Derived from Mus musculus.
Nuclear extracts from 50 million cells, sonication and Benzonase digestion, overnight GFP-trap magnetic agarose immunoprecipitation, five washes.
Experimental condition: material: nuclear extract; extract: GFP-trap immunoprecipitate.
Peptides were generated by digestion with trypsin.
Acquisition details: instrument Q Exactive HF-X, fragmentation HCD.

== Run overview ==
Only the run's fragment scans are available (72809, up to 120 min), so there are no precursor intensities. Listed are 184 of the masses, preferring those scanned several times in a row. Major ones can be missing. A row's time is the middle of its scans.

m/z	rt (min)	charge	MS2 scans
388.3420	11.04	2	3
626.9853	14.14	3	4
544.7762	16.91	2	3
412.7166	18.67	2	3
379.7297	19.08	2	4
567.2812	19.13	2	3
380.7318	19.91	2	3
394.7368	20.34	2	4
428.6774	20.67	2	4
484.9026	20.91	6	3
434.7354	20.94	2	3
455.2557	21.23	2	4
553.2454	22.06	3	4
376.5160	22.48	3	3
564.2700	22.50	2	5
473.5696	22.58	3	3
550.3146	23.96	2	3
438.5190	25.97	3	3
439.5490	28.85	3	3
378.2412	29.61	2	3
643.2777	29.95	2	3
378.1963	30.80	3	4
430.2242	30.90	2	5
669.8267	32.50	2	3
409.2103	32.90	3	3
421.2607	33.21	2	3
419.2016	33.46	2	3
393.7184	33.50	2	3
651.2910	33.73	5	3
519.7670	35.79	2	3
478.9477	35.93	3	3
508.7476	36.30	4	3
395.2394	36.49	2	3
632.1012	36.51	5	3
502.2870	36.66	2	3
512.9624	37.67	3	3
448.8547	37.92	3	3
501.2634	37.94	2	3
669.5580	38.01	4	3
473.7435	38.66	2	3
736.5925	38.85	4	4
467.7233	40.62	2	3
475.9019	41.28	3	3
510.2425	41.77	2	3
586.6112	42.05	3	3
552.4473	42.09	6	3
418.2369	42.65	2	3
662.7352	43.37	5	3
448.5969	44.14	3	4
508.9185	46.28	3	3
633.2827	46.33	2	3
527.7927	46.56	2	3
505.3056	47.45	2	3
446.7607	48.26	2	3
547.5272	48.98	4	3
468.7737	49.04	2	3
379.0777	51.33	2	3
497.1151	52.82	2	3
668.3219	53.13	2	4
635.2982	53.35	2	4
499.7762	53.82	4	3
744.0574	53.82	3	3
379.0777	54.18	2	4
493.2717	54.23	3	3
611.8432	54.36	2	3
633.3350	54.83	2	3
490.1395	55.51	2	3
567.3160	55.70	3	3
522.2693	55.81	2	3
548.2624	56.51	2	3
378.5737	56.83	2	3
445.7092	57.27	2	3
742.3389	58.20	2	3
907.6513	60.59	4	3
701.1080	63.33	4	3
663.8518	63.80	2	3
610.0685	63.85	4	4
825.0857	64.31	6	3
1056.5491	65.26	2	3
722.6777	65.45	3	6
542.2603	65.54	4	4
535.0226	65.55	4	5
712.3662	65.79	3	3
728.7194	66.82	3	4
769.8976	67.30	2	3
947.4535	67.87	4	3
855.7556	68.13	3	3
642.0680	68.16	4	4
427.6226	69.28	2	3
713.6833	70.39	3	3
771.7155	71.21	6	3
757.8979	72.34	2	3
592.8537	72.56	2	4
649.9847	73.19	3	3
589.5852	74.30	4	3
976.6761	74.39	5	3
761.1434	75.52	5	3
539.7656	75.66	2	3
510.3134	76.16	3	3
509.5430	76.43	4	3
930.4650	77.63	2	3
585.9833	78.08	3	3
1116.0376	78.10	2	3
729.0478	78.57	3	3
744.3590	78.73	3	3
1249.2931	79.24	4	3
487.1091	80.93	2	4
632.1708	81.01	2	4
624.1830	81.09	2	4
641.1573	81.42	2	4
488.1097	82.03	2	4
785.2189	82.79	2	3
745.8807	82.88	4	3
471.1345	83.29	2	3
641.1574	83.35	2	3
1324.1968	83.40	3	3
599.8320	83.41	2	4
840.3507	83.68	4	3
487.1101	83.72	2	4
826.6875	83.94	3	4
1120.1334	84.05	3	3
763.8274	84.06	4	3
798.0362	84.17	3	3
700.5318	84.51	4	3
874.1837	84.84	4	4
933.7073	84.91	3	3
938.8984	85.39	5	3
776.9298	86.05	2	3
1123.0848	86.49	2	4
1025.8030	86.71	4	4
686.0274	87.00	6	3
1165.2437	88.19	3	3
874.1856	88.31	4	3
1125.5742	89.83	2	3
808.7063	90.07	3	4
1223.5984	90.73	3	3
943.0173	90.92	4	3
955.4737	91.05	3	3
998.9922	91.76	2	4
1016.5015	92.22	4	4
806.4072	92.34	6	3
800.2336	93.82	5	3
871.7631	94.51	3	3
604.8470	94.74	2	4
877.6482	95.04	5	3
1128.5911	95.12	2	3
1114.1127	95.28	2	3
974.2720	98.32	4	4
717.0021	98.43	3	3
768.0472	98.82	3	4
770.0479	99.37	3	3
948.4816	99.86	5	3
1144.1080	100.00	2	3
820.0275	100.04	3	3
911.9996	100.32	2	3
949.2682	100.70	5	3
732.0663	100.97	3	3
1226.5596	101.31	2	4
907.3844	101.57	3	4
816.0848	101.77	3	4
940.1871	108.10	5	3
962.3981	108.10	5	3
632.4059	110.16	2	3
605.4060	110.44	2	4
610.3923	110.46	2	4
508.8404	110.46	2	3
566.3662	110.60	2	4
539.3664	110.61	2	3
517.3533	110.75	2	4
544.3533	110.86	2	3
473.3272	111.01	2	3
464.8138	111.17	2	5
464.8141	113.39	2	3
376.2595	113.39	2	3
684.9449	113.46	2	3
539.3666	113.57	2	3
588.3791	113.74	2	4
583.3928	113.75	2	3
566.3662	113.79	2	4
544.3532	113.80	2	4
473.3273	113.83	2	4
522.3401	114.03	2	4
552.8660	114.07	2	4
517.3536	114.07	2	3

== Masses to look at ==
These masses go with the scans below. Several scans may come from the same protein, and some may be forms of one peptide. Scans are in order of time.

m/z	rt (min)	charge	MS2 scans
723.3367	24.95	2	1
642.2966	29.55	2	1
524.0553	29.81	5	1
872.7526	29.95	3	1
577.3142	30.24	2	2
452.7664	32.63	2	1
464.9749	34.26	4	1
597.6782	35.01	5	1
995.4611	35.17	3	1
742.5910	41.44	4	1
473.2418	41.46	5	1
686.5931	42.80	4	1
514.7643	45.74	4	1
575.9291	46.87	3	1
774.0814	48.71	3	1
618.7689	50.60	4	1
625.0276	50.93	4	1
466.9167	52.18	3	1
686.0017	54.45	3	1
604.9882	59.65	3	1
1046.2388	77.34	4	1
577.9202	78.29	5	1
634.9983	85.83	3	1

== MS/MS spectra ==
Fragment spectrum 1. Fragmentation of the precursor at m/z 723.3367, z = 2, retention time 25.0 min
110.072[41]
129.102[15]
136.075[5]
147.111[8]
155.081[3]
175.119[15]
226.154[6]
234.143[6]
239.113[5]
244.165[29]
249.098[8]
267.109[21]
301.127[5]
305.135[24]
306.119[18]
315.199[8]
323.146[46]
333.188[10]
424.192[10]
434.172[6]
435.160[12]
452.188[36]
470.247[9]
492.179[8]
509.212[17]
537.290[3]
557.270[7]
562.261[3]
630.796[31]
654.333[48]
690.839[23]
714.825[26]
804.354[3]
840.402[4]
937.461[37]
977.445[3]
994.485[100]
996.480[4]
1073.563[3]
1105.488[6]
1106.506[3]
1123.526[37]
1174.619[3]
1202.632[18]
What each peak is: 175.119 is y1+ +R; 333.188 is y3+ +GT; 470.247 is y4+ +H; 654.333 is y6+ +PS; 840.402 is y7+ +W; 937.461 is y8+ +P; 994.485 is y9+ +G; 1123.526 is y10+ +E; 562.261 is y10++; 630.796 is y11++ +H; 323.146 is b3+ +ANH; 452.188 is b4+ +E; 509.212 is b5+ +G; 1106.506 is y10-NH3+; 305.135 is b3-H2O+; 306.119 is b3-NH3+; 435.160 is b4-NH3+; 492.179 is b5-NH3+; 424.192 is a4+; 714.825 is prec-NH3++; 155.081 is int. GP; 239.113 is int. HE-CO; 249.098 is int. HE-H2O; 267.109 is int. HE; 110.072 is imm H
Candidates:
1. ANHEGPWPSHGTR 99%
Protein: AT-rich interactive domain-containing protein 1A (Arid1a, A2BH40)

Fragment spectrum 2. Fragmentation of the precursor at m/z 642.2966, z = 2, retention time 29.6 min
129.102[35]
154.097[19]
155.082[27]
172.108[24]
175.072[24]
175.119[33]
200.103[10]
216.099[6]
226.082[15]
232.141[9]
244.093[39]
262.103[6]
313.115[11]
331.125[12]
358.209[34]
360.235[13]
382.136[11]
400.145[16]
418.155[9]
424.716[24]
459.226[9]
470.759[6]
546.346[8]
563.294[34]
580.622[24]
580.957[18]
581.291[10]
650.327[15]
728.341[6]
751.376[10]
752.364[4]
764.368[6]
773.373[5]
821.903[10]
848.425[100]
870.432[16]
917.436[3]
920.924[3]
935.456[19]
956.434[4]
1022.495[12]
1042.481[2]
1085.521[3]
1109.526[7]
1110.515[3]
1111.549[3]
What each peak is: 175.119 is y1+ +R; 563.294 is y5+; 650.327 is y6+ +S; 751.376 is y7+ +T; 848.425 is y8+ +P; 424.716 is y8++; 935.456 is y9+ +S; 1022.495 is y10+ +S; 1109.526 is y11+ +S; 175.072 is b2+ +SS; 262.103 is b3+ +S; 917.436 is y9-H2O+; 459.226 is y9-H2O++; 244.093 is b3-H2O+; 331.125 is b4-H2O+; 418.155 is b5-H2O+; 155.082 is int. PG
Candidates:
1. SSSSSPTSPGSFR 99%
Protein: Serine/threonine-protein kinase DCLK2 (Dclk2, Q6PGN3)

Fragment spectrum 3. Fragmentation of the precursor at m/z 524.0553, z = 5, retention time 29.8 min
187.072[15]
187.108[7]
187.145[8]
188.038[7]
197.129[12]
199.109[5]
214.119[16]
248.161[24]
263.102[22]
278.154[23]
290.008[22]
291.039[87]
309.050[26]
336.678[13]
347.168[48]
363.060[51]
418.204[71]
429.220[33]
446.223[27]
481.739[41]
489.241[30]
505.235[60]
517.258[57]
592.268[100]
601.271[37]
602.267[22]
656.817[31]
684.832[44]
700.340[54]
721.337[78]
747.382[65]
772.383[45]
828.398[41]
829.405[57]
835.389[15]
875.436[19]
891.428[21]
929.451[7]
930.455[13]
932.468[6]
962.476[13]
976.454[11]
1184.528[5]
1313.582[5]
What each peak is: 278.154 is y2+ +MK; 891.428 is y8+; 446.223 is y8++; 962.476 is y9+ +A; 481.739 is y9++; 517.258 is y10++ +A; 656.817 is b12++; 721.337 is b13++ +E; 214.119 is int. AAA
Candidates:
1. KAEQQQREEAGGEAAAAAAERGEMK 90%
Protein: AT-rich interactive domain-containing protein 1A (Arid1a, A2BH40)

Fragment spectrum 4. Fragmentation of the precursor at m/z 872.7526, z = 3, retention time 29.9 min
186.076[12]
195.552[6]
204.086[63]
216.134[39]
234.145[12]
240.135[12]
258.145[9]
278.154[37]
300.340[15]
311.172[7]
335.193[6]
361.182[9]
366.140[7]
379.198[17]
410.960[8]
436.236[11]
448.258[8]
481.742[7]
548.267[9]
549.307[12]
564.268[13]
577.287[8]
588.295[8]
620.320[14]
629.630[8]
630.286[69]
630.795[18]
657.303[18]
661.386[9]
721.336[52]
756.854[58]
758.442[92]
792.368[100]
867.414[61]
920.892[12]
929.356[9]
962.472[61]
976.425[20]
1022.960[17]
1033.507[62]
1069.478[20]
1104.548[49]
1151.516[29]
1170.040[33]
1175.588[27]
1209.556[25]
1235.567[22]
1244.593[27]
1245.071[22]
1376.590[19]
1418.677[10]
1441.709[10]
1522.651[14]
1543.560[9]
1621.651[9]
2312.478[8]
Same neutral mass as scan 3, in a different charge state and at about the same time. The peaks in common include that scan's b13++, y2+, y9+ and y9++.
What each peak is: 278.154 is y2+ +MK; 620.320 is y5+ +RGE; 962.472 is y9+; 481.742 is y9++; 1033.507 is y10+ +A; 1104.548 is y11+ +A; 1175.588 is y12+ +A; 588.295 is y12++; 1418.677 is y15+ +GGE; 1244.593 is y24++; 564.268 is b9++; 721.336 is b13++; 756.854 is b14++ +A; 792.368 is b15++ +A; 1170.040 is b23++; 1235.567 is b24++ +M; 311.172 is b3-H2O+
Candidates:
1. KAEQQQREEAGGEAAAAAAERGEMK 90%
Protein: AT-rich interactive domain-containing protein 1A (Arid1a, A2BH40)

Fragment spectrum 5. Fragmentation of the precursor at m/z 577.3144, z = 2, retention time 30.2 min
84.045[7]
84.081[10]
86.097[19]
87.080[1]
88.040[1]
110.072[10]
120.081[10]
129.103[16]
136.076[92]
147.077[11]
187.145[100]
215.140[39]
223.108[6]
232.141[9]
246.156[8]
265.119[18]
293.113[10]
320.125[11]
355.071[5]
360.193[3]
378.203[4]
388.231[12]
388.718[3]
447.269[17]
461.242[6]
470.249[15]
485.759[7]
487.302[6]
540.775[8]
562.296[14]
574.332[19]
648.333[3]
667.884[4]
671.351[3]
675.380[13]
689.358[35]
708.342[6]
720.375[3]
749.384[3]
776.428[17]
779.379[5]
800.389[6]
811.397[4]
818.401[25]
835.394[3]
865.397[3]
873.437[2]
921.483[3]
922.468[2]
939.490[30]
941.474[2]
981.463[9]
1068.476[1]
What each peak is: 447.269 is y4+; 562.296 is y5+ +D; 675.380 is y6+ +I; 776.428 is y7+ +T; 388.718 is y7++; 939.490 is y8+ +Y; 470.249 is y8++; 215.140 is b2+ +TI; 378.203 is b3+ +Y; 129.103 is y1-H2O+; 921.483 is y8-H2O+; 922.468 is y8-NH3+; 360.193 is b3-H2O+; 461.242 is b4-H2O+; 689.358 is b6-H2O+; 187.145 is a2+; 265.119 is int. YT; 84.081 is imm K-NH3; 86.097 is imm L/I; 88.040 is imm D; 136.076 is imm Y
Candidates:
1. TIYTIDGSRK 99%
Protein: Serine/threonine-protein kinase DCLK2 (Dclk2, Q6PGN3)

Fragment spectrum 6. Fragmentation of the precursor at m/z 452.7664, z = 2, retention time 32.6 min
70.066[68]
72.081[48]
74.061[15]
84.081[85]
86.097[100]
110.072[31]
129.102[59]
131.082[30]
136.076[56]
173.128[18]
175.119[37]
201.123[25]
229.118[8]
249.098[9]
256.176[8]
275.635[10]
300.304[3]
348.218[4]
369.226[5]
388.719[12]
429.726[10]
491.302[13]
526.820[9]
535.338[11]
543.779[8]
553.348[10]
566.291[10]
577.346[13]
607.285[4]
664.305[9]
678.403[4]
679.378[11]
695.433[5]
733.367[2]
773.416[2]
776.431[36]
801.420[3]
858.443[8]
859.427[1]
What each peak is: 175.119 is y1+ +R; 566.291 is y4+ +DLY; 679.378 is y5+ +L; 776.431 is y6+ +P; 388.719 is y6++; 201.123 is int. LD-CO; 229.118 is int. LD; 70.066 is imm P; 84.081 is imm K-NH3; 86.097 is imm L/I; 136.076 is imm Y
Candidates:
1. KPLDLYR 95%
Protein: AT-rich interactive domain-containing protein 1A (Arid1a, A2BH40)

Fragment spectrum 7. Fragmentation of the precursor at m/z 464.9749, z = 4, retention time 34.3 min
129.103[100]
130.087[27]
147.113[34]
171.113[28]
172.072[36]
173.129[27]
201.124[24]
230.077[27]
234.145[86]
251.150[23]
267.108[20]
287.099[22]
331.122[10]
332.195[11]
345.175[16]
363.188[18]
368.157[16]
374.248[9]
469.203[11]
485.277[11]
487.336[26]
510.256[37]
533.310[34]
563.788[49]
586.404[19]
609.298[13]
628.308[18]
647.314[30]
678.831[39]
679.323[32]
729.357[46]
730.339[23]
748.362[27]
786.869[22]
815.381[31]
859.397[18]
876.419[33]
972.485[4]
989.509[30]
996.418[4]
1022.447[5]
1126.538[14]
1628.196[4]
What each peak is: 147.113 is y1+ +K; 234.145 is y2+ +S; 363.188 is y3+ +E; 510.256 is y4+ +F; 647.314 is y5+ +H; 748.362 is y6+ +T; 876.419 is y7+ +Q; 989.509 is y8+ +I; 563.788 is y9++ +H; 628.308 is y10++ +E; 678.831 is y11++ +T; 729.357 is y12++ +T; 786.869 is y13++ +D; 815.381 is y14++ +G; 171.113 is b2+ +IG; 129.103 is y1-H2O+; 130.087 is y1-NH3+; 345.175 is y3-H2O+; 859.397 is y7-NH3+; 972.485 is y8-NH3+; 172.072 is int. GGG; 230.077 is int. GGD; 251.150 is int. HI; 267.108 is int. EH; 287.099 is int. GGGD; 368.157 is int. TEH; 469.203 is int. TTEH
Candidates:
1. IGGGDTTEHIQTHFESK 50%
2. LGGGDTTEHIQTHFESK 50%
Leucine and isoleucine cannot be told apart here.
Protein: AT-rich interactive domain-containing protein 1A (Arid1a, A2BH40) (or a close relative)

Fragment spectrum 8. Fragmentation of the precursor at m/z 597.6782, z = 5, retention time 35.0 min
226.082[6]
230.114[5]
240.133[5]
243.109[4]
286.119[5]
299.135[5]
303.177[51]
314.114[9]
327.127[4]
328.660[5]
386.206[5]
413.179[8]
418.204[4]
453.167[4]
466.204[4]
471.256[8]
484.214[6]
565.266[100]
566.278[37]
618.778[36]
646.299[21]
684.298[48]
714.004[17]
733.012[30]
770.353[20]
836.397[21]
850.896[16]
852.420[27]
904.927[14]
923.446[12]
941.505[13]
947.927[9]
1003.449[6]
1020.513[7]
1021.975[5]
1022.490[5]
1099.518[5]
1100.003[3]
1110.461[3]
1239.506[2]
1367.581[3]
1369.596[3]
What each peak is: 303.177 is y2+ +QR; 418.204 is y3+ +D; 328.660 is y5++ +HT; 836.397 is y14++; 904.927 is y15++ +H; 1021.975 is y17++ +AY; 714.004 is y18+++ +P; 733.012 is y19+++ +G; 243.109 is b2+ +QN; 226.082 is b2-NH3+; 327.127 is b3-NH3+
Candidates:
1. QNTGSATQGPAYHGVNRTDEMLHTDQR 90%
Protein: AT-rich interactive domain-containing protein 1A (Arid1a, A2BH40)

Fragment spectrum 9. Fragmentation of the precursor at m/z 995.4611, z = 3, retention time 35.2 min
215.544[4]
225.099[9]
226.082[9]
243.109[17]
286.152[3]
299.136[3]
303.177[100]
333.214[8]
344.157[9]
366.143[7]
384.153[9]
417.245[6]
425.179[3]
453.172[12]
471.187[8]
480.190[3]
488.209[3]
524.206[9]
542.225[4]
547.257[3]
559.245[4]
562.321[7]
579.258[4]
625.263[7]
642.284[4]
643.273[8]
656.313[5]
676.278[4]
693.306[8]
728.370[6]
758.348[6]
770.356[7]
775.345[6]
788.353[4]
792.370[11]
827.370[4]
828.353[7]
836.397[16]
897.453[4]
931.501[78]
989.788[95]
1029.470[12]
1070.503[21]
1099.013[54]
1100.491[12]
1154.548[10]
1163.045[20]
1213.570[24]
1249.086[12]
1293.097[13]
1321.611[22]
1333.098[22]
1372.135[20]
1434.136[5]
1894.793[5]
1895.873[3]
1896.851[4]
Same neutral mass as scan 8, in a different charge state and at about the same time. Shared peaks include scan 8's b2+, y2+ and y14++.
What each peak is: 303.177 is y2+ +QR; 656.313 is y5+ +HTD; 1029.470 is y8+ +EML; 758.348 is y12++; 836.397 is y14++ +GV; 1070.503 is y18++; 1099.013 is y19++ +G; 1163.045 is y20++ +Q; 1213.570 is y21++ +T; 1249.086 is y22++ +A; 243.109 is b2+ +QN; 344.157 is b3+ +T; 488.209 is b5+ +GS; 559.245 is b6+ +A; 788.353 is b8+ +TQ; 792.370 is b16++; 286.152 is y2-NH3+; 225.099 is b2-H2O+; 226.082 is b2-NH3+; 384.153 is b4-NH3+; 471.187 is b5-NH3+; 542.225 is b6-NH3+; 642.284 is b7-H2O+; 643.273 is b7-NH3+; 827.370 is b9-H2O+; 828.353 is b9-NH3+; 1333.098 is b25-NH3++; 989.788 is prec-NH3+++
Candidates:
1. QNTGSATQGPAYHGVNRTDEMLHTDQR 99%
Protein: AT-rich interactive domain-containing protein 1A (Arid1a, A2BH40)

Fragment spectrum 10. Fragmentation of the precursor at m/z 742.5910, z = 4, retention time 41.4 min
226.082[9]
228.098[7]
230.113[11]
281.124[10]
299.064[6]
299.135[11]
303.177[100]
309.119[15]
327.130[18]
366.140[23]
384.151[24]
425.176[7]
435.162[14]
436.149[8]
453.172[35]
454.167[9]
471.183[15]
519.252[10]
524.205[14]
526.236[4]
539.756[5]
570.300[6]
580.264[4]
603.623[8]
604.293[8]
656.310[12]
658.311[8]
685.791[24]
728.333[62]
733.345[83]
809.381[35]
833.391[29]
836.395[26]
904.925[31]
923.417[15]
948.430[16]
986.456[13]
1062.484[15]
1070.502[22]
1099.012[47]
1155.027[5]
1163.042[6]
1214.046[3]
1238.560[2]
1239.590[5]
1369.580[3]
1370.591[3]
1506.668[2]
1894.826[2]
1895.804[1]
Relative to scan 8, the neutral mass is about 17.02 Da lighter. Shared peaks include scan 8's y2+, y14++ and y15++. Shifted by that mass: that scan's b2+ to 226.082.
What each peak is: 303.177 is y2+ +QR; 519.252 is y4+ +TD; 656.310 is y5+ +H; 836.395 is y14++; 904.925 is y15++ +H; 603.623 is y15+++; 986.456 is y16++ +Y; 1070.502 is y18++ +PA; 1099.012 is y19++ +G; 1163.042 is y20++ +Q; 809.381 is y21+++ +T; 226.082 is b2+ +(-17.03)-QN; 327.130 is b3+ +T; 384.151 is b4+ +G; 471.183 is b5+ +S; 309.119 is b3-H2O+; 366.140 is b4-H2O+; 453.172 is b5-H2O+; 524.205 is b6-H2O+; 299.135 is a3+; 230.113 is int. TQ
Candidates:
1. (-17.03)-QNTGSATQGPAYHGVNRTDEMLHTDQR 99%
Protein: AT-rich interactive domain-containing protein 1A (Arid1a, A2BH40)

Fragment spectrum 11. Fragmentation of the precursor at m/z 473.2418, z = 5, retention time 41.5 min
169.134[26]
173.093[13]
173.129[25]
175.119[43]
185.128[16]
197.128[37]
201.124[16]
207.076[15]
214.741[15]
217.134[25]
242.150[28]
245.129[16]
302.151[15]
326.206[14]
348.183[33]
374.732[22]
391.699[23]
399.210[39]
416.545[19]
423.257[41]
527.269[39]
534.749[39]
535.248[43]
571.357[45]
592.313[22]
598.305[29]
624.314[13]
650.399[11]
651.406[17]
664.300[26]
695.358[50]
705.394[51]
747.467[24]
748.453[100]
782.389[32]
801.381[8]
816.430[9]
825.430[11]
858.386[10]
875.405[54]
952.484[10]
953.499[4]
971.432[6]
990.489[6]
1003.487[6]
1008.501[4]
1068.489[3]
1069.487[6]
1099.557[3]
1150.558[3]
What each peak is: 175.119 is y1+ +R; 399.210 is y3+ +SH; 527.269 is y4+ +Q; 598.305 is y5+ +A; 695.358 is y6+ +P; 348.183 is y6++; 782.389 is y7+ +S; 391.699 is y7++; 1099.557 is y10+ +FGI; 302.151 is int. PFG
Candidates:
1. SAEATKESSKFPFGISPAQSHR 90%
Protein: AT-rich interactive domain-containing protein 1A (Arid1a, A2BH40)

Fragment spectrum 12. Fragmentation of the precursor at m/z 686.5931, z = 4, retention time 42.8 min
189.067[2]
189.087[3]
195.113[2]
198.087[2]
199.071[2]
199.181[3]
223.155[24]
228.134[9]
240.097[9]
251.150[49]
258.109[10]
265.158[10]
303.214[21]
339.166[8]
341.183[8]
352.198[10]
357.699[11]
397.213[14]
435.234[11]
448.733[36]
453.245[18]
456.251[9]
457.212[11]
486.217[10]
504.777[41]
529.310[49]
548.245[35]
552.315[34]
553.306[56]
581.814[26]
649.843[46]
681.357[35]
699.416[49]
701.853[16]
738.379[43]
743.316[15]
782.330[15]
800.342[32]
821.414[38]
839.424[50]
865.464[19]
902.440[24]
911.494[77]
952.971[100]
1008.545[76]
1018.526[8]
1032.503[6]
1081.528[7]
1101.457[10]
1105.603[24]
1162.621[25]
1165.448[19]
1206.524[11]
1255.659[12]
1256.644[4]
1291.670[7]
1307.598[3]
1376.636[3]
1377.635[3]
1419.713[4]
What each peak is: 303.214 is y2+ +KR; 529.310 is y4+ +PE; 265.158 is y4++; 699.416 is y6+ +GL; 911.494 is y8+ +PD; 456.251 is y8++; 1008.545 is y9+ +P; 504.777 is y9++; 1105.603 is y10+ +P; 553.306 is y10++; 1162.621 is y11+ +G; 581.814 is y11++; 1291.670 is y12+ +E; 1419.713 is y13+ +Q; 952.971 is y18++; 251.150 is b2+ +HL; 352.198 is b3+ +T; 453.245 is b4+ +T; 552.315 is b5+ +V; 681.357 is b6+ +E; 341.183 is b6++; 738.379 is b7+ +G; 839.424 is b8+ +T; 701.853 is y13-NH3++; 435.234 is b4-H2O+; 821.414 is b8-H2O+; 223.155 is a2+; 195.113 is int. PP; 240.097 is int. EQ-H2O; 258.109 is int. EQ; 486.217 is int. PGTTE
Candidates:
1. HLTTVEGTPGTTEQEGPPPDGLPEKR 99%
Protein: AT-rich interactive domain-containing protein 1A (Arid1a, A2BH40)

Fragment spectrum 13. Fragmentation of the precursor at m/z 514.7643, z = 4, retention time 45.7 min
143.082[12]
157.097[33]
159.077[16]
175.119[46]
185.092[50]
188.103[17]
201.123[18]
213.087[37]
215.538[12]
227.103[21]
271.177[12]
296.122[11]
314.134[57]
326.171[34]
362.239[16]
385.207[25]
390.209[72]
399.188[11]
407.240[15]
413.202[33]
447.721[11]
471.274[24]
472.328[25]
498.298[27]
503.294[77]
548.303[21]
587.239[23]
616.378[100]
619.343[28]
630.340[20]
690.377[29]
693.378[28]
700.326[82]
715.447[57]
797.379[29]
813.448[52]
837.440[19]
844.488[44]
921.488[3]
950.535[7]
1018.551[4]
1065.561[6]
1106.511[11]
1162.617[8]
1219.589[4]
What each peak is: 362.239 is y3+ +SKK; 548.303 is y5+ +AD; 619.343 is y6+ +A; 690.377 is y7+ +A; 837.440 is y8+ +F; 950.535 is y9+ +I; 1065.561 is y10+ +D; 1162.617 is y11+ +P; 630.340 is y12++ +P; 700.326 is b6+; 797.379 is b7+ +P; 399.188 is b7++; 447.721 is b8++ +P; 1106.511 is b10+ +PD; 1219.589 is b11+ +I; 326.171 is int. PDI
Candidates:
1. IERGEDPPPDIFAAADSKK 99%
Protein: AT-rich interactive domain-containing protein 1A (Arid1a, A2BH40)
Probably mixed in: SPEVLLGSAR, charge 2, m/z 514.79; its peaks: 175.119 is y1+; 185.092 is b2+; 314.134 is b3+; 390.209 is y4+; 413.202 is b4+; 503.294 is y5+; 616.378 is y6+; 715.447 is y7+; 844.488 is y8+

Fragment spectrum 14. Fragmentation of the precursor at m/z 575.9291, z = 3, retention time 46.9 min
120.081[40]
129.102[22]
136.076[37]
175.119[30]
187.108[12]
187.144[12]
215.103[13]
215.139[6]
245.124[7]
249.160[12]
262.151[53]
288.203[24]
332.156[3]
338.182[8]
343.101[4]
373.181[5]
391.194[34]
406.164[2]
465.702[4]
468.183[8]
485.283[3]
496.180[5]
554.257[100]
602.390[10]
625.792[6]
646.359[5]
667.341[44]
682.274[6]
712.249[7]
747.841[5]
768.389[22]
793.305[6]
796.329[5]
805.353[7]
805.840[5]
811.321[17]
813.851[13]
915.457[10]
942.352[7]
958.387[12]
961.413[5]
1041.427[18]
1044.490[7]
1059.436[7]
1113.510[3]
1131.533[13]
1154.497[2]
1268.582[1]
What each peak is: 175.119 is y1+ +R; 262.151 is y2+ +S; 391.194 is y3+ +E; 554.257 is y4+ +Y; 667.341 is y5+ +L; 768.389 is y6+ +T; 915.457 is y7+ +F; 1044.490 is y8+ +E; 1131.533 is y9+ +S; 1268.582 is y10+ +H; 813.851 is y13++ +DEN; 215.103 is b2+ +VD; 682.274 is b6+; 811.321 is b7+ +E; 406.164 is b7++; 958.387 is b8+ +F; 1059.436 is b9+ +T; 245.124 is y2-NH3+; 373.181 is y3-H2O+; 1113.510 is y9-H2O+; 625.792 is y10-H2O++; 793.305 is b7-H2O+; 1041.427 is b9-H2O+; 187.108 is a2+; 187.144 is int. TL-CO; 215.139 is int. TL; 468.183 is int. ENHS; 496.180 is int. DENH; 120.081 is imm F; 136.076 is imm Y
Candidates:
1. VDENHSEFTLYESR 99%
Protein: AT-rich interactive domain-containing protein 1A (Arid1a, A2BH40)

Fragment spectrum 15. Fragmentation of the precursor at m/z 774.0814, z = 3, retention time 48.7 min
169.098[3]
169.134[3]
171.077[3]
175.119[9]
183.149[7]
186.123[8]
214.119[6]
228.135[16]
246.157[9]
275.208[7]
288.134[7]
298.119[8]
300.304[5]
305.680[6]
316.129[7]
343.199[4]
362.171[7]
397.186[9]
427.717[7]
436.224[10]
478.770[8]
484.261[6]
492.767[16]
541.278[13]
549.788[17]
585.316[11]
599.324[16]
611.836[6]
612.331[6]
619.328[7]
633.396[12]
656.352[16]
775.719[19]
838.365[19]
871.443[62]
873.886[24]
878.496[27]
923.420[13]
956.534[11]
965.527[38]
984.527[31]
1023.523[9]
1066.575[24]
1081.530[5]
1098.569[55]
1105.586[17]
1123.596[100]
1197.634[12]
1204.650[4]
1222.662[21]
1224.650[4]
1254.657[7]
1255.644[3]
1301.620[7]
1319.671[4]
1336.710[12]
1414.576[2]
What each peak is: 275.208 is y2+ +KK; 633.396 is y6+; 878.496 is y9+ +SSA; 965.527 is y10+ +S; 1066.575 is y11+ +T; 1123.596 is y12+ +G; 1222.662 is y13+ +V; 611.836 is y13++; 1336.710 is y14+ +N; 585.316 is b4+; 656.352 is b5+ +A; 871.443 is b7+ +TN; 436.224 is b7++; 984.527 is b8+ +L; 492.767 is b8++; 1098.569 is b9+ +N; 549.788 is b9++; 1197.634 is b10+ +V; 599.324 is b10++; 1254.657 is b11+ +G; 1023.523 is b20++; 1105.586 is y12-H2O+; 1204.650 is y13-H2O+; 1319.671 is y14-NH3+; 427.717 is b7-NH3++; 541.278 is b9-NH3++; 956.534 is a8+; 186.123 is int. NV-CO; 214.119 is int. NV; 228.135 is int. NL
Candidates:
1. WRELATNLNVGTSSSAASSLKK 98%
Protein: AT-rich interactive domain-containing protein 1A (Arid1a, A2BH40) (or a close relative)

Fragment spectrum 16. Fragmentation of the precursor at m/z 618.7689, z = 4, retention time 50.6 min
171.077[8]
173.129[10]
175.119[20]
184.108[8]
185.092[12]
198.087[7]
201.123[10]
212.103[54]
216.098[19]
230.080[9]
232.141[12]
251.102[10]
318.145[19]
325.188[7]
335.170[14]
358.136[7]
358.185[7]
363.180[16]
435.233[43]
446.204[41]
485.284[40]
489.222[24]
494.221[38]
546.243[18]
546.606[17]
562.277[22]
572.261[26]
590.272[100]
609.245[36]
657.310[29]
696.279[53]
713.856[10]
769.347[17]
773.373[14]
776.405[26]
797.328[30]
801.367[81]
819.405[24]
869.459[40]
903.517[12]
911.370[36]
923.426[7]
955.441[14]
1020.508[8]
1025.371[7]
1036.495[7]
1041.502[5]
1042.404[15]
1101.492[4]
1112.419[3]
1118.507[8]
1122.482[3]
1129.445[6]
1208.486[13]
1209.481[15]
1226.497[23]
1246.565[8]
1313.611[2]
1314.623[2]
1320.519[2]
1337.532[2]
What each peak is: 175.119 is y1+ +R; 232.141 is y2+ +G; 363.180 is y3+ +M; 494.221 is y4+ +M; 609.245 is y5+ +D; 696.279 is y6+ +S; 797.328 is y7+ +T; 911.370 is y8+ +N; 1042.404 is y9+ +M; 1129.445 is y10+ +S; 1226.497 is y11+ +P; 358.185 is b3+ +RNS; 489.222 is b4+ +M; 590.272 is b5+ +T; 801.367 is b7+ +PN; 955.441 is b9+ +PG; 1118.507 is b10+ +Y; 1246.565 is b11+ +Q; 1112.419 is y10-NH3+; 1208.486 is y11-H2O+; 1209.481 is y11-NH3+; 1337.532 is y12-NH3+; 572.261 is b5-H2O+; 562.277 is a5+; 773.373 is a7+; 184.108 is int. PN-CO; 185.092 is int. PS; 198.087 is int. NT-H2O; 212.103 is int. PN; 216.098 is int. NT; 318.145 is int. PGY; 446.204 is int. PGYQ
Candidates:
1. RNSMTPNPGYQPSMNTSDMMGR 99%
Protein: AT-rich interactive domain-containing protein 1A (Arid1a, A2BH40)

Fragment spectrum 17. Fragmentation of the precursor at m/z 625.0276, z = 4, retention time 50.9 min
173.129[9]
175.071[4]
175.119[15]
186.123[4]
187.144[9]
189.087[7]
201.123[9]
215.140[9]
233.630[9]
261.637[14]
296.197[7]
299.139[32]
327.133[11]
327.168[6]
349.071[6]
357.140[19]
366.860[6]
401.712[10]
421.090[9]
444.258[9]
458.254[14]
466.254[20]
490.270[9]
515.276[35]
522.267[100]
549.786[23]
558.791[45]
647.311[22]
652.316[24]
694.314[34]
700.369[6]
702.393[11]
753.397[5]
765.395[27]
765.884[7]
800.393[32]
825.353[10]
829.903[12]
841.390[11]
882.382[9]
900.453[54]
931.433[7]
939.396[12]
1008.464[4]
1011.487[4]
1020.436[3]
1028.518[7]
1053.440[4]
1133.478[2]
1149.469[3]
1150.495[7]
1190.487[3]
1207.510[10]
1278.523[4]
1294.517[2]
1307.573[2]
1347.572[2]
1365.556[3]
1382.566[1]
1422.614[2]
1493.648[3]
What each peak is: 175.119 is y1+ +R; 522.267 is y4+ +PYS; 261.637 is y4++; 694.314 is y6+ +GD; 825.353 is y7+ +M; 882.382 is y8+ +G; 939.396 is y9+ +G; 1053.440 is y10+ +N; 1150.495 is y11+ +P; 1207.510 is y12+ +G; 327.168 is b7++; 800.393 is b8+ +F; 931.433 is b9+ +M; 1190.487 is y12-NH3+; 357.140 is int. PGSD
Candidates:
1. KAPGSDPFMSSGQGPNGGMGDPYSR 99%
Protein: AT-rich interactive domain-containing protein 1A (Arid1a, A2BH40)

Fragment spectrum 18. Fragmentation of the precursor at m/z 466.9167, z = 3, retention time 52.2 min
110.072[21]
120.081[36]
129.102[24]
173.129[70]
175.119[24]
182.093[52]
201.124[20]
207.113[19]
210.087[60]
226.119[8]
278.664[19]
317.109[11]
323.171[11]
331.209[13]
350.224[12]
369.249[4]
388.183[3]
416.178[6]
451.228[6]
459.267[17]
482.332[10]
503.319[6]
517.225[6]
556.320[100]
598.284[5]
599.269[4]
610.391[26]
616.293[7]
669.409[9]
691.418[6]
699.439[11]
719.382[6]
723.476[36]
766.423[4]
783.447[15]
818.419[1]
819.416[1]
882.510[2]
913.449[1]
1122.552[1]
What each peak is: 175.119 is y1+ +R; 331.209 is y3+ +GV; 459.267 is y4+ +Q; 556.320 is y5+ +P; 278.664 is y5++; 669.409 is y6+ +L; 783.447 is y7+ +N; 882.510 is y8+ +V; 201.124 is b2+ +SL; 517.225 is b5+ +SDN; 616.293 is b6+ +V; 766.423 is y7-NH3+; 598.284 is b6-H2O+; 599.269 is b6-NH3+; 173.129 is a2+; 226.119 is int. PQ; 317.109 is int. SDN; 416.178 is int. SDNV
Candidates:
1. SLSDNVNLPQGVR 99%
Protein: Serine/threonine-protein kinase DCLK2 (Dclk2, Q6PGN3)

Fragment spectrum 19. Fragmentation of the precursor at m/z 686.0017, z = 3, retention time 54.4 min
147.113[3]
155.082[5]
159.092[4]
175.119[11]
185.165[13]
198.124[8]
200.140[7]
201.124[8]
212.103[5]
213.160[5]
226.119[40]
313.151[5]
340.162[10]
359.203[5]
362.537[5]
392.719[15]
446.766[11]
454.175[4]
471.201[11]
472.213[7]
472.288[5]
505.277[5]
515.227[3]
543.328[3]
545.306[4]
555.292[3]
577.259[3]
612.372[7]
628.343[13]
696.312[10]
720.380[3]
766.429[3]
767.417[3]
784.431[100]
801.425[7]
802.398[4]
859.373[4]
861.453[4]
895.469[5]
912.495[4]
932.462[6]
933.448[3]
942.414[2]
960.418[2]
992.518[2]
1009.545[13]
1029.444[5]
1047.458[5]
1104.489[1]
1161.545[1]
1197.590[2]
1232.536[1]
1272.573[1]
What each peak is: 175.119 is y1+ +R; 359.203 is y3+ +SP; 472.288 is y4+ +L; 543.328 is y5+ +A; 784.431 is y8+ +PGS; 392.719 is y8++; 912.495 is y9+ +Q; 1009.545 is y10+ +P; 505.277 is y10++; 212.103 is b2+ +NP; 340.162 is b3+ +Q; 471.201 is b4+ +M; 696.312 is b6+ +PQ; 859.373 is b7+ +Y; 960.418 is b8+ +T; 1047.458 is b9+ +S; 1272.573 is b11+ +PQ; 766.429 is y8-H2O+; 767.417 is y8-NH3+; 895.469 is y9-NH3+; 992.518 is y10-NH3+; 454.175 is b4-NH3+; 942.414 is b8-H2O+; 1029.444 is b9-H2O+; 155.082 is int. PG; 198.124 is int. PQ-CO; 201.124 is int. LS; 226.119 is int. PQ; 313.151 is int. SPQ; 577.259 is int. PQYTS
Candidates:
1. NPQMPQYTSPQPGSALSPR 99%
Protein: AT-rich interactive domain-containing protein 1A (Arid1a, A2BH40)

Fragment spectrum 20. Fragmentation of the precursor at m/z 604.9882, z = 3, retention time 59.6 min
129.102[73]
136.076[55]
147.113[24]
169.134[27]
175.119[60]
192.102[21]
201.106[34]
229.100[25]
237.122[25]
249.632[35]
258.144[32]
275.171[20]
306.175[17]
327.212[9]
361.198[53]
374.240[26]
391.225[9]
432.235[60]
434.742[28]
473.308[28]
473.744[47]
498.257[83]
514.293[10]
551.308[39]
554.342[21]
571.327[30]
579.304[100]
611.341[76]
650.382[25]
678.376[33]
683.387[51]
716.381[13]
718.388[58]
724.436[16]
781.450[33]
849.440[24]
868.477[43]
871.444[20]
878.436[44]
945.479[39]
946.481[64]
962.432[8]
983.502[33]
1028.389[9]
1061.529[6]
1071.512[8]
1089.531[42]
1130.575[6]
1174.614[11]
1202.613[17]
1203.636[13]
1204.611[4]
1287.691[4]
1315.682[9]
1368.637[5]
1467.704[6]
What each peak is: 175.119 is y1+ +R; 361.198 is y2+ +W; 498.257 is y3+ +H; 249.632 is y3++; 611.341 is y4+ +L; 306.175 is y4++; 781.450 is y6+ +GL; 391.225 is y6++; 868.477 is y7+ +S; 434.742 is y7++; 983.502 is y8+ +D; 1130.575 is y9+ +F; 327.212 is b3+ +LGR; 554.342 is b5+ +VQ; 683.387 is b6+ +E; 945.479 is b8+ +FD; 1089.531 is b10+ +SG; 1202.613 is b11+ +L; 1315.682 is b12+ +L; 1071.512 is b10-H2O+; 1061.529 is a10+; 1174.614 is a11+; 258.144 is int. SGL
Candidates:
1. LGRVQEFDSGLLHWR 99%
Protein: AT-rich interactive domain-containing protein 1A (Arid1a, A2BH40)

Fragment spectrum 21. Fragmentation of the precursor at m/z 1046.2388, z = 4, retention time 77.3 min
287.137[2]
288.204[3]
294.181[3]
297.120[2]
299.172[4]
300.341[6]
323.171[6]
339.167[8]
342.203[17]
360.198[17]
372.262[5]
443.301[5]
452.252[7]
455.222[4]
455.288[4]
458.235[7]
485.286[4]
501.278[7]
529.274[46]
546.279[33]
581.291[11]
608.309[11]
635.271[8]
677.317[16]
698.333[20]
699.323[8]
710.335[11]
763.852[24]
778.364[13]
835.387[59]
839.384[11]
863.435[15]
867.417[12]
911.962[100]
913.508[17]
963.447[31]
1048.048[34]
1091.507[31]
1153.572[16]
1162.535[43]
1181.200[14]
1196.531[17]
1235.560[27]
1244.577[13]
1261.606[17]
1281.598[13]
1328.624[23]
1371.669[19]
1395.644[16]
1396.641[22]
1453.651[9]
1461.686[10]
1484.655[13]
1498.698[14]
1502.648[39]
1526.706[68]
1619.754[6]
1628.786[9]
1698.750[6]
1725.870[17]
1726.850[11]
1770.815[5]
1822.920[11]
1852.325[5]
What each peak is: 360.198 is y3+ +QGR; 546.279 is y4+ +W; 677.317 is y5+ +M; 339.167 is y5++; 778.364 is y6+ +T; 835.387 is y7+ +G; 963.447 is y8+ +Q; 1091.507 is y9+ +Q; 1162.535 is y10+ +A; 1261.606 is y11+ +V; 1461.686 is y13+ +AE; 1619.754 is y15+ +AS; 1328.624 is y25++; 458.235 is b4+; 529.274 is b5+ +A; 867.417 is b9+; 1153.572 is b12+ +SAQ; 1281.598 is b13+ +Q; 1395.644 is b14+ +N; 698.333 is b14++; 1526.706 is b15+ +M; 763.852 is b15++; 1396.641 is b28++; 1244.577 is y11-NH3+; 608.309 is b6-H2O+; 501.278 is a5+; 1498.698 is a15+; 287.137 is int. SAQ; 299.172 is int. VAQ; 323.171 is int. PPQ
Candidates:
1. DRVSAPPGSSAQQNMPPQMMGGPIQASAEVAQQGTMWQGR 90%
Protein: AT-rich interactive domain-containing protein 1A (Arid1a, A2BH40)

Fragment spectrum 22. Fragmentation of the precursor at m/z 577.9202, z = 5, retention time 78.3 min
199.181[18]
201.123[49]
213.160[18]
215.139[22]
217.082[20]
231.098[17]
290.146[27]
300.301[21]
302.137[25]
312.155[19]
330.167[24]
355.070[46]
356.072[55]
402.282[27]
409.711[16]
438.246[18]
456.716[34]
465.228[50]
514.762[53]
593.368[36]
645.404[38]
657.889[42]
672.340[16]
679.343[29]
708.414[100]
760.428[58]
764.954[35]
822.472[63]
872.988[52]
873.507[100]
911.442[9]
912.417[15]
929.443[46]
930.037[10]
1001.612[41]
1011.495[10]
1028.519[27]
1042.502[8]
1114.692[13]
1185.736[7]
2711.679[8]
What each peak is: 402.282 is y3+ +VKR; 645.404 is y6+ +SGV; 760.428 is y7+ +D; 873.507 is y8+ +L; 1001.612 is y9+ +K; 1114.692 is y10+ +I; 1185.736 is y11+ +A; 593.368 is y11++; 657.889 is y12++ +E; 708.414 is y13++ +T; 764.954 is y14++ +I; 822.472 is y15++ +D; 872.988 is y16++ +T; 438.246 is b4+; 672.340 is b6+ +SF; 929.443 is b8+ +EQ; 465.228 is b8++; 1028.519 is b9+ +V; 514.762 is b9++; 679.343 is b12++ +LTD; 911.442 is b8-H2O+; 912.417 is b8-NH3+; 456.716 is b8-NH3++; 1011.495 is b9-NH3+; 213.160 is int. VL; 215.139 is int. LT; 217.082 is int. TD; 231.098 is int. TE; 302.137 is int. TEA; 312.155 is int. LTD-H2O; 330.167 is int. LTD
Candidates:
1. KTAHSFEQVLTDITEAIKLDSGVVKR 99%
Protein: Serine/threonine-protein kinase DCLK2 (Dclk2, Q6PGN3)

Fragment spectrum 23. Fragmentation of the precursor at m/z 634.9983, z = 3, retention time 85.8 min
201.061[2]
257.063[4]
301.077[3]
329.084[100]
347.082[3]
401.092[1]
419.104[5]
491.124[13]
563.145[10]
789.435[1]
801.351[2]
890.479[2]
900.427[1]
What each peak is: 789.435 is y7+; 890.479 is y8+ +T; 801.351 is b7+; 900.427 is b8+ +V
Candidates:
1. TAHSFEQVLTDITEAIK 90%
Protein: Serine/threonine-protein kinase DCLK2 (Dclk2, Q6PGN3) (or a close relative)

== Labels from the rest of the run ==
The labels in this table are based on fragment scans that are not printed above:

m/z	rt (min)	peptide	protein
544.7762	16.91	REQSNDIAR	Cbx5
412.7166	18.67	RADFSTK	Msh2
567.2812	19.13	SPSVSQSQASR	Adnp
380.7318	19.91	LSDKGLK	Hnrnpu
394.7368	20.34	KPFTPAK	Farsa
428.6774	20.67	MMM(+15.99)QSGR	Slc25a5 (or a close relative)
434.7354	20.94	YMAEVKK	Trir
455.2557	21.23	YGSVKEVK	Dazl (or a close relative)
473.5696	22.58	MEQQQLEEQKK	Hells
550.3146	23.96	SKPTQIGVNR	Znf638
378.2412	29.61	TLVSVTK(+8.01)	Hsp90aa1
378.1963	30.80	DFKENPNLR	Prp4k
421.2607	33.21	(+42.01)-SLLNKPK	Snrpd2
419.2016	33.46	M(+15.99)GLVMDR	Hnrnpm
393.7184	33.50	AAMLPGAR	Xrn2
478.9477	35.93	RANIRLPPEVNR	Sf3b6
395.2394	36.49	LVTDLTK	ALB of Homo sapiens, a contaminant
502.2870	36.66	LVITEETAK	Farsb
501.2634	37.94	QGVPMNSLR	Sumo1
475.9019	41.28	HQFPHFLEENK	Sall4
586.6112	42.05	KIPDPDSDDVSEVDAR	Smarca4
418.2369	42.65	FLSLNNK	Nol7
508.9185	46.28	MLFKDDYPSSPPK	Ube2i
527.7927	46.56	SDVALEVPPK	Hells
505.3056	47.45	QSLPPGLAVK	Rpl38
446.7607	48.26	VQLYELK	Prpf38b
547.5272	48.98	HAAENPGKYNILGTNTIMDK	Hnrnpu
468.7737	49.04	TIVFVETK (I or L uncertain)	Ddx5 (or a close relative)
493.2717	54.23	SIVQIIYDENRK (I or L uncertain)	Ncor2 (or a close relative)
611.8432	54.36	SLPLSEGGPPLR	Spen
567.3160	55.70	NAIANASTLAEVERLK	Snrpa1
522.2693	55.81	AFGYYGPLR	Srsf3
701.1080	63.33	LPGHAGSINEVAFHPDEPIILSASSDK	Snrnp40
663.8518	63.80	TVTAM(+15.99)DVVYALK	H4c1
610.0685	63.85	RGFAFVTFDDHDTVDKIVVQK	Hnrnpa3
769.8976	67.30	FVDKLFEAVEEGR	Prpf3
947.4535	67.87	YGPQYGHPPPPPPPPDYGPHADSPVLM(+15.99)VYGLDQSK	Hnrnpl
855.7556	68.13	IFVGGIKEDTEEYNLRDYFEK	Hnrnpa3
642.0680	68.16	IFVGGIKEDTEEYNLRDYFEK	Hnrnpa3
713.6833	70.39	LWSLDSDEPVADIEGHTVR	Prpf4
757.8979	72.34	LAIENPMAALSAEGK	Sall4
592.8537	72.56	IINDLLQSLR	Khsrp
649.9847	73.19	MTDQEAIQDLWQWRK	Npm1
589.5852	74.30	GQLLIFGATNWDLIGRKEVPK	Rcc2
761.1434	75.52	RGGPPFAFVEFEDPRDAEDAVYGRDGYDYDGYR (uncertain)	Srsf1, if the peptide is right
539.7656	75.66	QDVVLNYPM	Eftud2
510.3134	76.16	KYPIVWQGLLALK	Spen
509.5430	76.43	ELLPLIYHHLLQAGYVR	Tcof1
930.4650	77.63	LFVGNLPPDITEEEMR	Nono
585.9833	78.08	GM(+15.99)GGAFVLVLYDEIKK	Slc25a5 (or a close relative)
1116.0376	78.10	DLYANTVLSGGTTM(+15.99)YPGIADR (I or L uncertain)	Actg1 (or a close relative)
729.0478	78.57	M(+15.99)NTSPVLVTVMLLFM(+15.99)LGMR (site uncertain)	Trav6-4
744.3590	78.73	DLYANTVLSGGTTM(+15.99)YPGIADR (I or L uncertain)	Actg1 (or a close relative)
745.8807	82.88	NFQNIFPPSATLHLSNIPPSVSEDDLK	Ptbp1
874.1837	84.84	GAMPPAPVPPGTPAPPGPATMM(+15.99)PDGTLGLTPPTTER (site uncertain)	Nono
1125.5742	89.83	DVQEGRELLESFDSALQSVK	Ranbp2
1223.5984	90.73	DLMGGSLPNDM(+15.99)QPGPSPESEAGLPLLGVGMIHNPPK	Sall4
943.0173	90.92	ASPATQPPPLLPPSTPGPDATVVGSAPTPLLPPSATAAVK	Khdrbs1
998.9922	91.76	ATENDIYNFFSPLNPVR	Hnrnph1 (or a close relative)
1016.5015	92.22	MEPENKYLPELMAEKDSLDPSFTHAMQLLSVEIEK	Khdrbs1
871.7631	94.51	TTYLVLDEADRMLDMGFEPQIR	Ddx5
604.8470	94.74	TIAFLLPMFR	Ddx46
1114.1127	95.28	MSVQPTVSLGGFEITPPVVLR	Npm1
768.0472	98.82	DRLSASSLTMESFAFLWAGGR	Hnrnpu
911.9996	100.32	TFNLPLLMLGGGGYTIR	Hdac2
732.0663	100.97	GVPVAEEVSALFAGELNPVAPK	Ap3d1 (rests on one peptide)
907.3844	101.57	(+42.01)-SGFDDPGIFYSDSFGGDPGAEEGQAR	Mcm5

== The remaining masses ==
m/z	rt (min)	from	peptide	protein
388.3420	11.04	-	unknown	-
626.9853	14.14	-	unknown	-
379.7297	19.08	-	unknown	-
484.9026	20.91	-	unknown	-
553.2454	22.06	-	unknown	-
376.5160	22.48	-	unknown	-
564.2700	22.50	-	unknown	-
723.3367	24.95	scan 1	ANHEGPWPSHGTR	Arid1a
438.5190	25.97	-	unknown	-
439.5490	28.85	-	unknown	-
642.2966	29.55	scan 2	SSSSSPTSPGSFR	Dclk2
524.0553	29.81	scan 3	KAEQQQREEAGGEAAAAAAERGEMK	Arid1a
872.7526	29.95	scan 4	KAEQQQREEAGGEAAAAAAERGEMK	Arid1a
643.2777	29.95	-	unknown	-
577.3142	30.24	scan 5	TIYTIDGSRK	Dclk2
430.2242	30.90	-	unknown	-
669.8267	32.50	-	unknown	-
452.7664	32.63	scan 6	KPLDLYR	Arid1a
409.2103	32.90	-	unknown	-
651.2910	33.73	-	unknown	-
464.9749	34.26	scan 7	IGGGDTTEHIQTHFESK (I or L uncertain)	Arid1a (or a close relative)
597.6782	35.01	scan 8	QNTGSATQGPAYHGVNRTDEMLHTDQR	Arid1a
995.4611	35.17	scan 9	QNTGSATQGPAYHGVNRTDEMLHTDQR	Arid1a
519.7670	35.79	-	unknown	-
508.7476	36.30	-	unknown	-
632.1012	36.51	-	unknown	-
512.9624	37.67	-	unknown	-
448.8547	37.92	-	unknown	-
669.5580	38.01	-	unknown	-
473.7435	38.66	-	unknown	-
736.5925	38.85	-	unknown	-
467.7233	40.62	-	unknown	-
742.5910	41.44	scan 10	(-17.03)-QNTGSATQGPAYHGVNRTDEMLHTDQR	Arid1a
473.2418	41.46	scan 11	SAEATKESSKFPFGISPAQSHR	Arid1a
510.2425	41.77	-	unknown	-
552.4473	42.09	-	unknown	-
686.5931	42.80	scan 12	HLTTVEGTPGTTEQEGPPPDGLPEKR	Arid1a
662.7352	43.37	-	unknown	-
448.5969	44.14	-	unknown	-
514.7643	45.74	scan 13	IERGEDPPPDIFAAADSKK	Arid1a
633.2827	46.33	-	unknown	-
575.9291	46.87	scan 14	VDENHSEFTLYESR	Arid1a
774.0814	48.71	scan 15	WRELATNLNVGTSSSAASSLKK	Arid1a (or a close relative)
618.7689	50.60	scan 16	RNSMTPNPGYQPSMNTSDMMGR	Arid1a
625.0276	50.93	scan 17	KAPGSDPFMSSGQGPNGGMGDPYSR	Arid1a
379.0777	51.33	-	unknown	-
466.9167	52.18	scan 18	SLSDNVNLPQGVR	Dclk2
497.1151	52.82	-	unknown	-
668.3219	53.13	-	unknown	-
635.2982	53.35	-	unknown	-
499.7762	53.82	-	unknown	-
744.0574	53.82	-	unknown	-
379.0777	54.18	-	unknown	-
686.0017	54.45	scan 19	NPQMPQYTSPQPGSALSPR	Arid1a
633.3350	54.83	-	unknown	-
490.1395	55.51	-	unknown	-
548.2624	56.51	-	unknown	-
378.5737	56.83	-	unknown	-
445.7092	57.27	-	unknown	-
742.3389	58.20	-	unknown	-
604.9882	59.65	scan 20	LGRVQEFDSGLLHWR	Arid1a
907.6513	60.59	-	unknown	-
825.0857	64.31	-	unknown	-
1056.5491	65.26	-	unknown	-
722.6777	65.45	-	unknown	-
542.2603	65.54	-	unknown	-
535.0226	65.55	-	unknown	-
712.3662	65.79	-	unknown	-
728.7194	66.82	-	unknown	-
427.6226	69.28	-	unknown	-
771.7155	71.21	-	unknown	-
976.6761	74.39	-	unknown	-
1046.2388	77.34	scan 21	DRVSAPPGSSAQQNMPPQMMGGPIQASAEVAQQGTMWQGR	Arid1a
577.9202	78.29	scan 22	KTAHSFEQVLTDITEAIKLDSGVVKR	Dclk2
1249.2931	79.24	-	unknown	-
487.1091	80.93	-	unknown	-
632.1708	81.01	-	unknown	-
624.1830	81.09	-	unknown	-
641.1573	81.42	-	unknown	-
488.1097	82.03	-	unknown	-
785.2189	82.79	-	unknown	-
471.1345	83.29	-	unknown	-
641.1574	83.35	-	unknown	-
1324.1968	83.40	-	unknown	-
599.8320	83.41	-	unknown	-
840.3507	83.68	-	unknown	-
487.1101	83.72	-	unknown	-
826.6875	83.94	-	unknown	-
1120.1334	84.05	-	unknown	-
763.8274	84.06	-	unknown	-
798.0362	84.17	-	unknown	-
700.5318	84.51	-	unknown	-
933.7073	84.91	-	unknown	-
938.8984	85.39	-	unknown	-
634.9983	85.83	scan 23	TAHSFEQVLTDITEAIK	Dclk2 (or a close relative)
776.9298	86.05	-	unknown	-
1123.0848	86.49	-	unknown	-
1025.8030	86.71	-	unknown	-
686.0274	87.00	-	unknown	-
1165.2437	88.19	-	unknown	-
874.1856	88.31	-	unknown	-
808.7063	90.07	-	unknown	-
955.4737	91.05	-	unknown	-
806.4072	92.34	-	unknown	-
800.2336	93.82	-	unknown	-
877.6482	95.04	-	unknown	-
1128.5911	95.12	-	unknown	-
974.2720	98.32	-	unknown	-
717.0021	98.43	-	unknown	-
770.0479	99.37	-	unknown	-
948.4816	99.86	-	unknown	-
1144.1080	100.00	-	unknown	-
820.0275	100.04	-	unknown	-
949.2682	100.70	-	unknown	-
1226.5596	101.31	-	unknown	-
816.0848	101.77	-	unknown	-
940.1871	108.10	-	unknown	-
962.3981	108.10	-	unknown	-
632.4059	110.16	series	probably an ethoxylated polymer, one of a series 44.026 Da apart in neutral mass	-
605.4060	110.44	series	probably an ethoxylated polymer, one of a series 44.026 Da apart in neutral mass	-
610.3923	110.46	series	probably an ethoxylated polymer, one of a series 44.026 Da apart in neutral mass	-
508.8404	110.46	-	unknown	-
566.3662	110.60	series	probably an ethoxylated polymer, one of a series 44.026 Da apart in neutral mass	-
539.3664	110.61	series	probably an ethoxylated polymer, one of a series 44.026 Da apart in neutral mass	-
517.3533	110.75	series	probably an ethoxylated polymer, one of a series 44.026 Da apart in neutral mass	-
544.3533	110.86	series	probably an ethoxylated polymer, one of a series 44.026 Da apart in neutral mass	-
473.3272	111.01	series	probably an ethoxylated polymer, one of a series 44.026 Da apart in neutral mass	-
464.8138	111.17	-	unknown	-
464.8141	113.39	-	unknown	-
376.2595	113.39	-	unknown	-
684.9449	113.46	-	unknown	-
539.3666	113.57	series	probably an ethoxylated polymer, one of a series 44.026 Da apart in neutral mass	-
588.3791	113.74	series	probably an ethoxylated polymer, one of a series 44.026 Da apart in neutral mass	-
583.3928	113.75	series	probably an ethoxylated polymer, one of a series 44.026 Da apart in neutral mass	-
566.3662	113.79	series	probably an ethoxylated polymer, one of a series 44.026 Da apart in neutral mass	-
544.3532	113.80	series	probably an ethoxylated polymer, one of a series 44.026 Da apart in neutral mass	-
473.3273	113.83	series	probably an ethoxylated polymer, one of a series 44.026 Da apart in neutral mass	-
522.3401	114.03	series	probably an ethoxylated polymer, one of a series 44.026 Da apart in neutral mass	-
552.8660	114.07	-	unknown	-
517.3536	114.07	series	probably an ethoxylated polymer, one of a series 44.026 Da apart in neutral mass	-

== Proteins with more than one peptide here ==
- Scans 1, 3, 4, 6, 7, 8, 9, 10, 11, 12, 13, 14, 15, 16, 17, 19, 20 and 21: 15 peptides of AT-rich interactive domain-containing protein 1A (Arid1a, A2BH40). These scans cover residues 25-49, 757-775, 1048-1054, 1074-1095, 1108-1126, 1203-1224, 1239-1263, 1463-1502, 1513-1552, 1829-1860, 1879-1904, 1927-1948 and 2242-2255 of its 2283 residues. 2 of the peptides could also come from a close relative.
- Scans 2, 5, 18, 22 and 23: 5 peptides of Serine/threonine-protein kinase DCLK2 (Dclk2, Q6PGN3). These scans cover residues 109-131, 218-243 and 336-348 of its 756 residues. 1 of the peptides could also come from a close relative.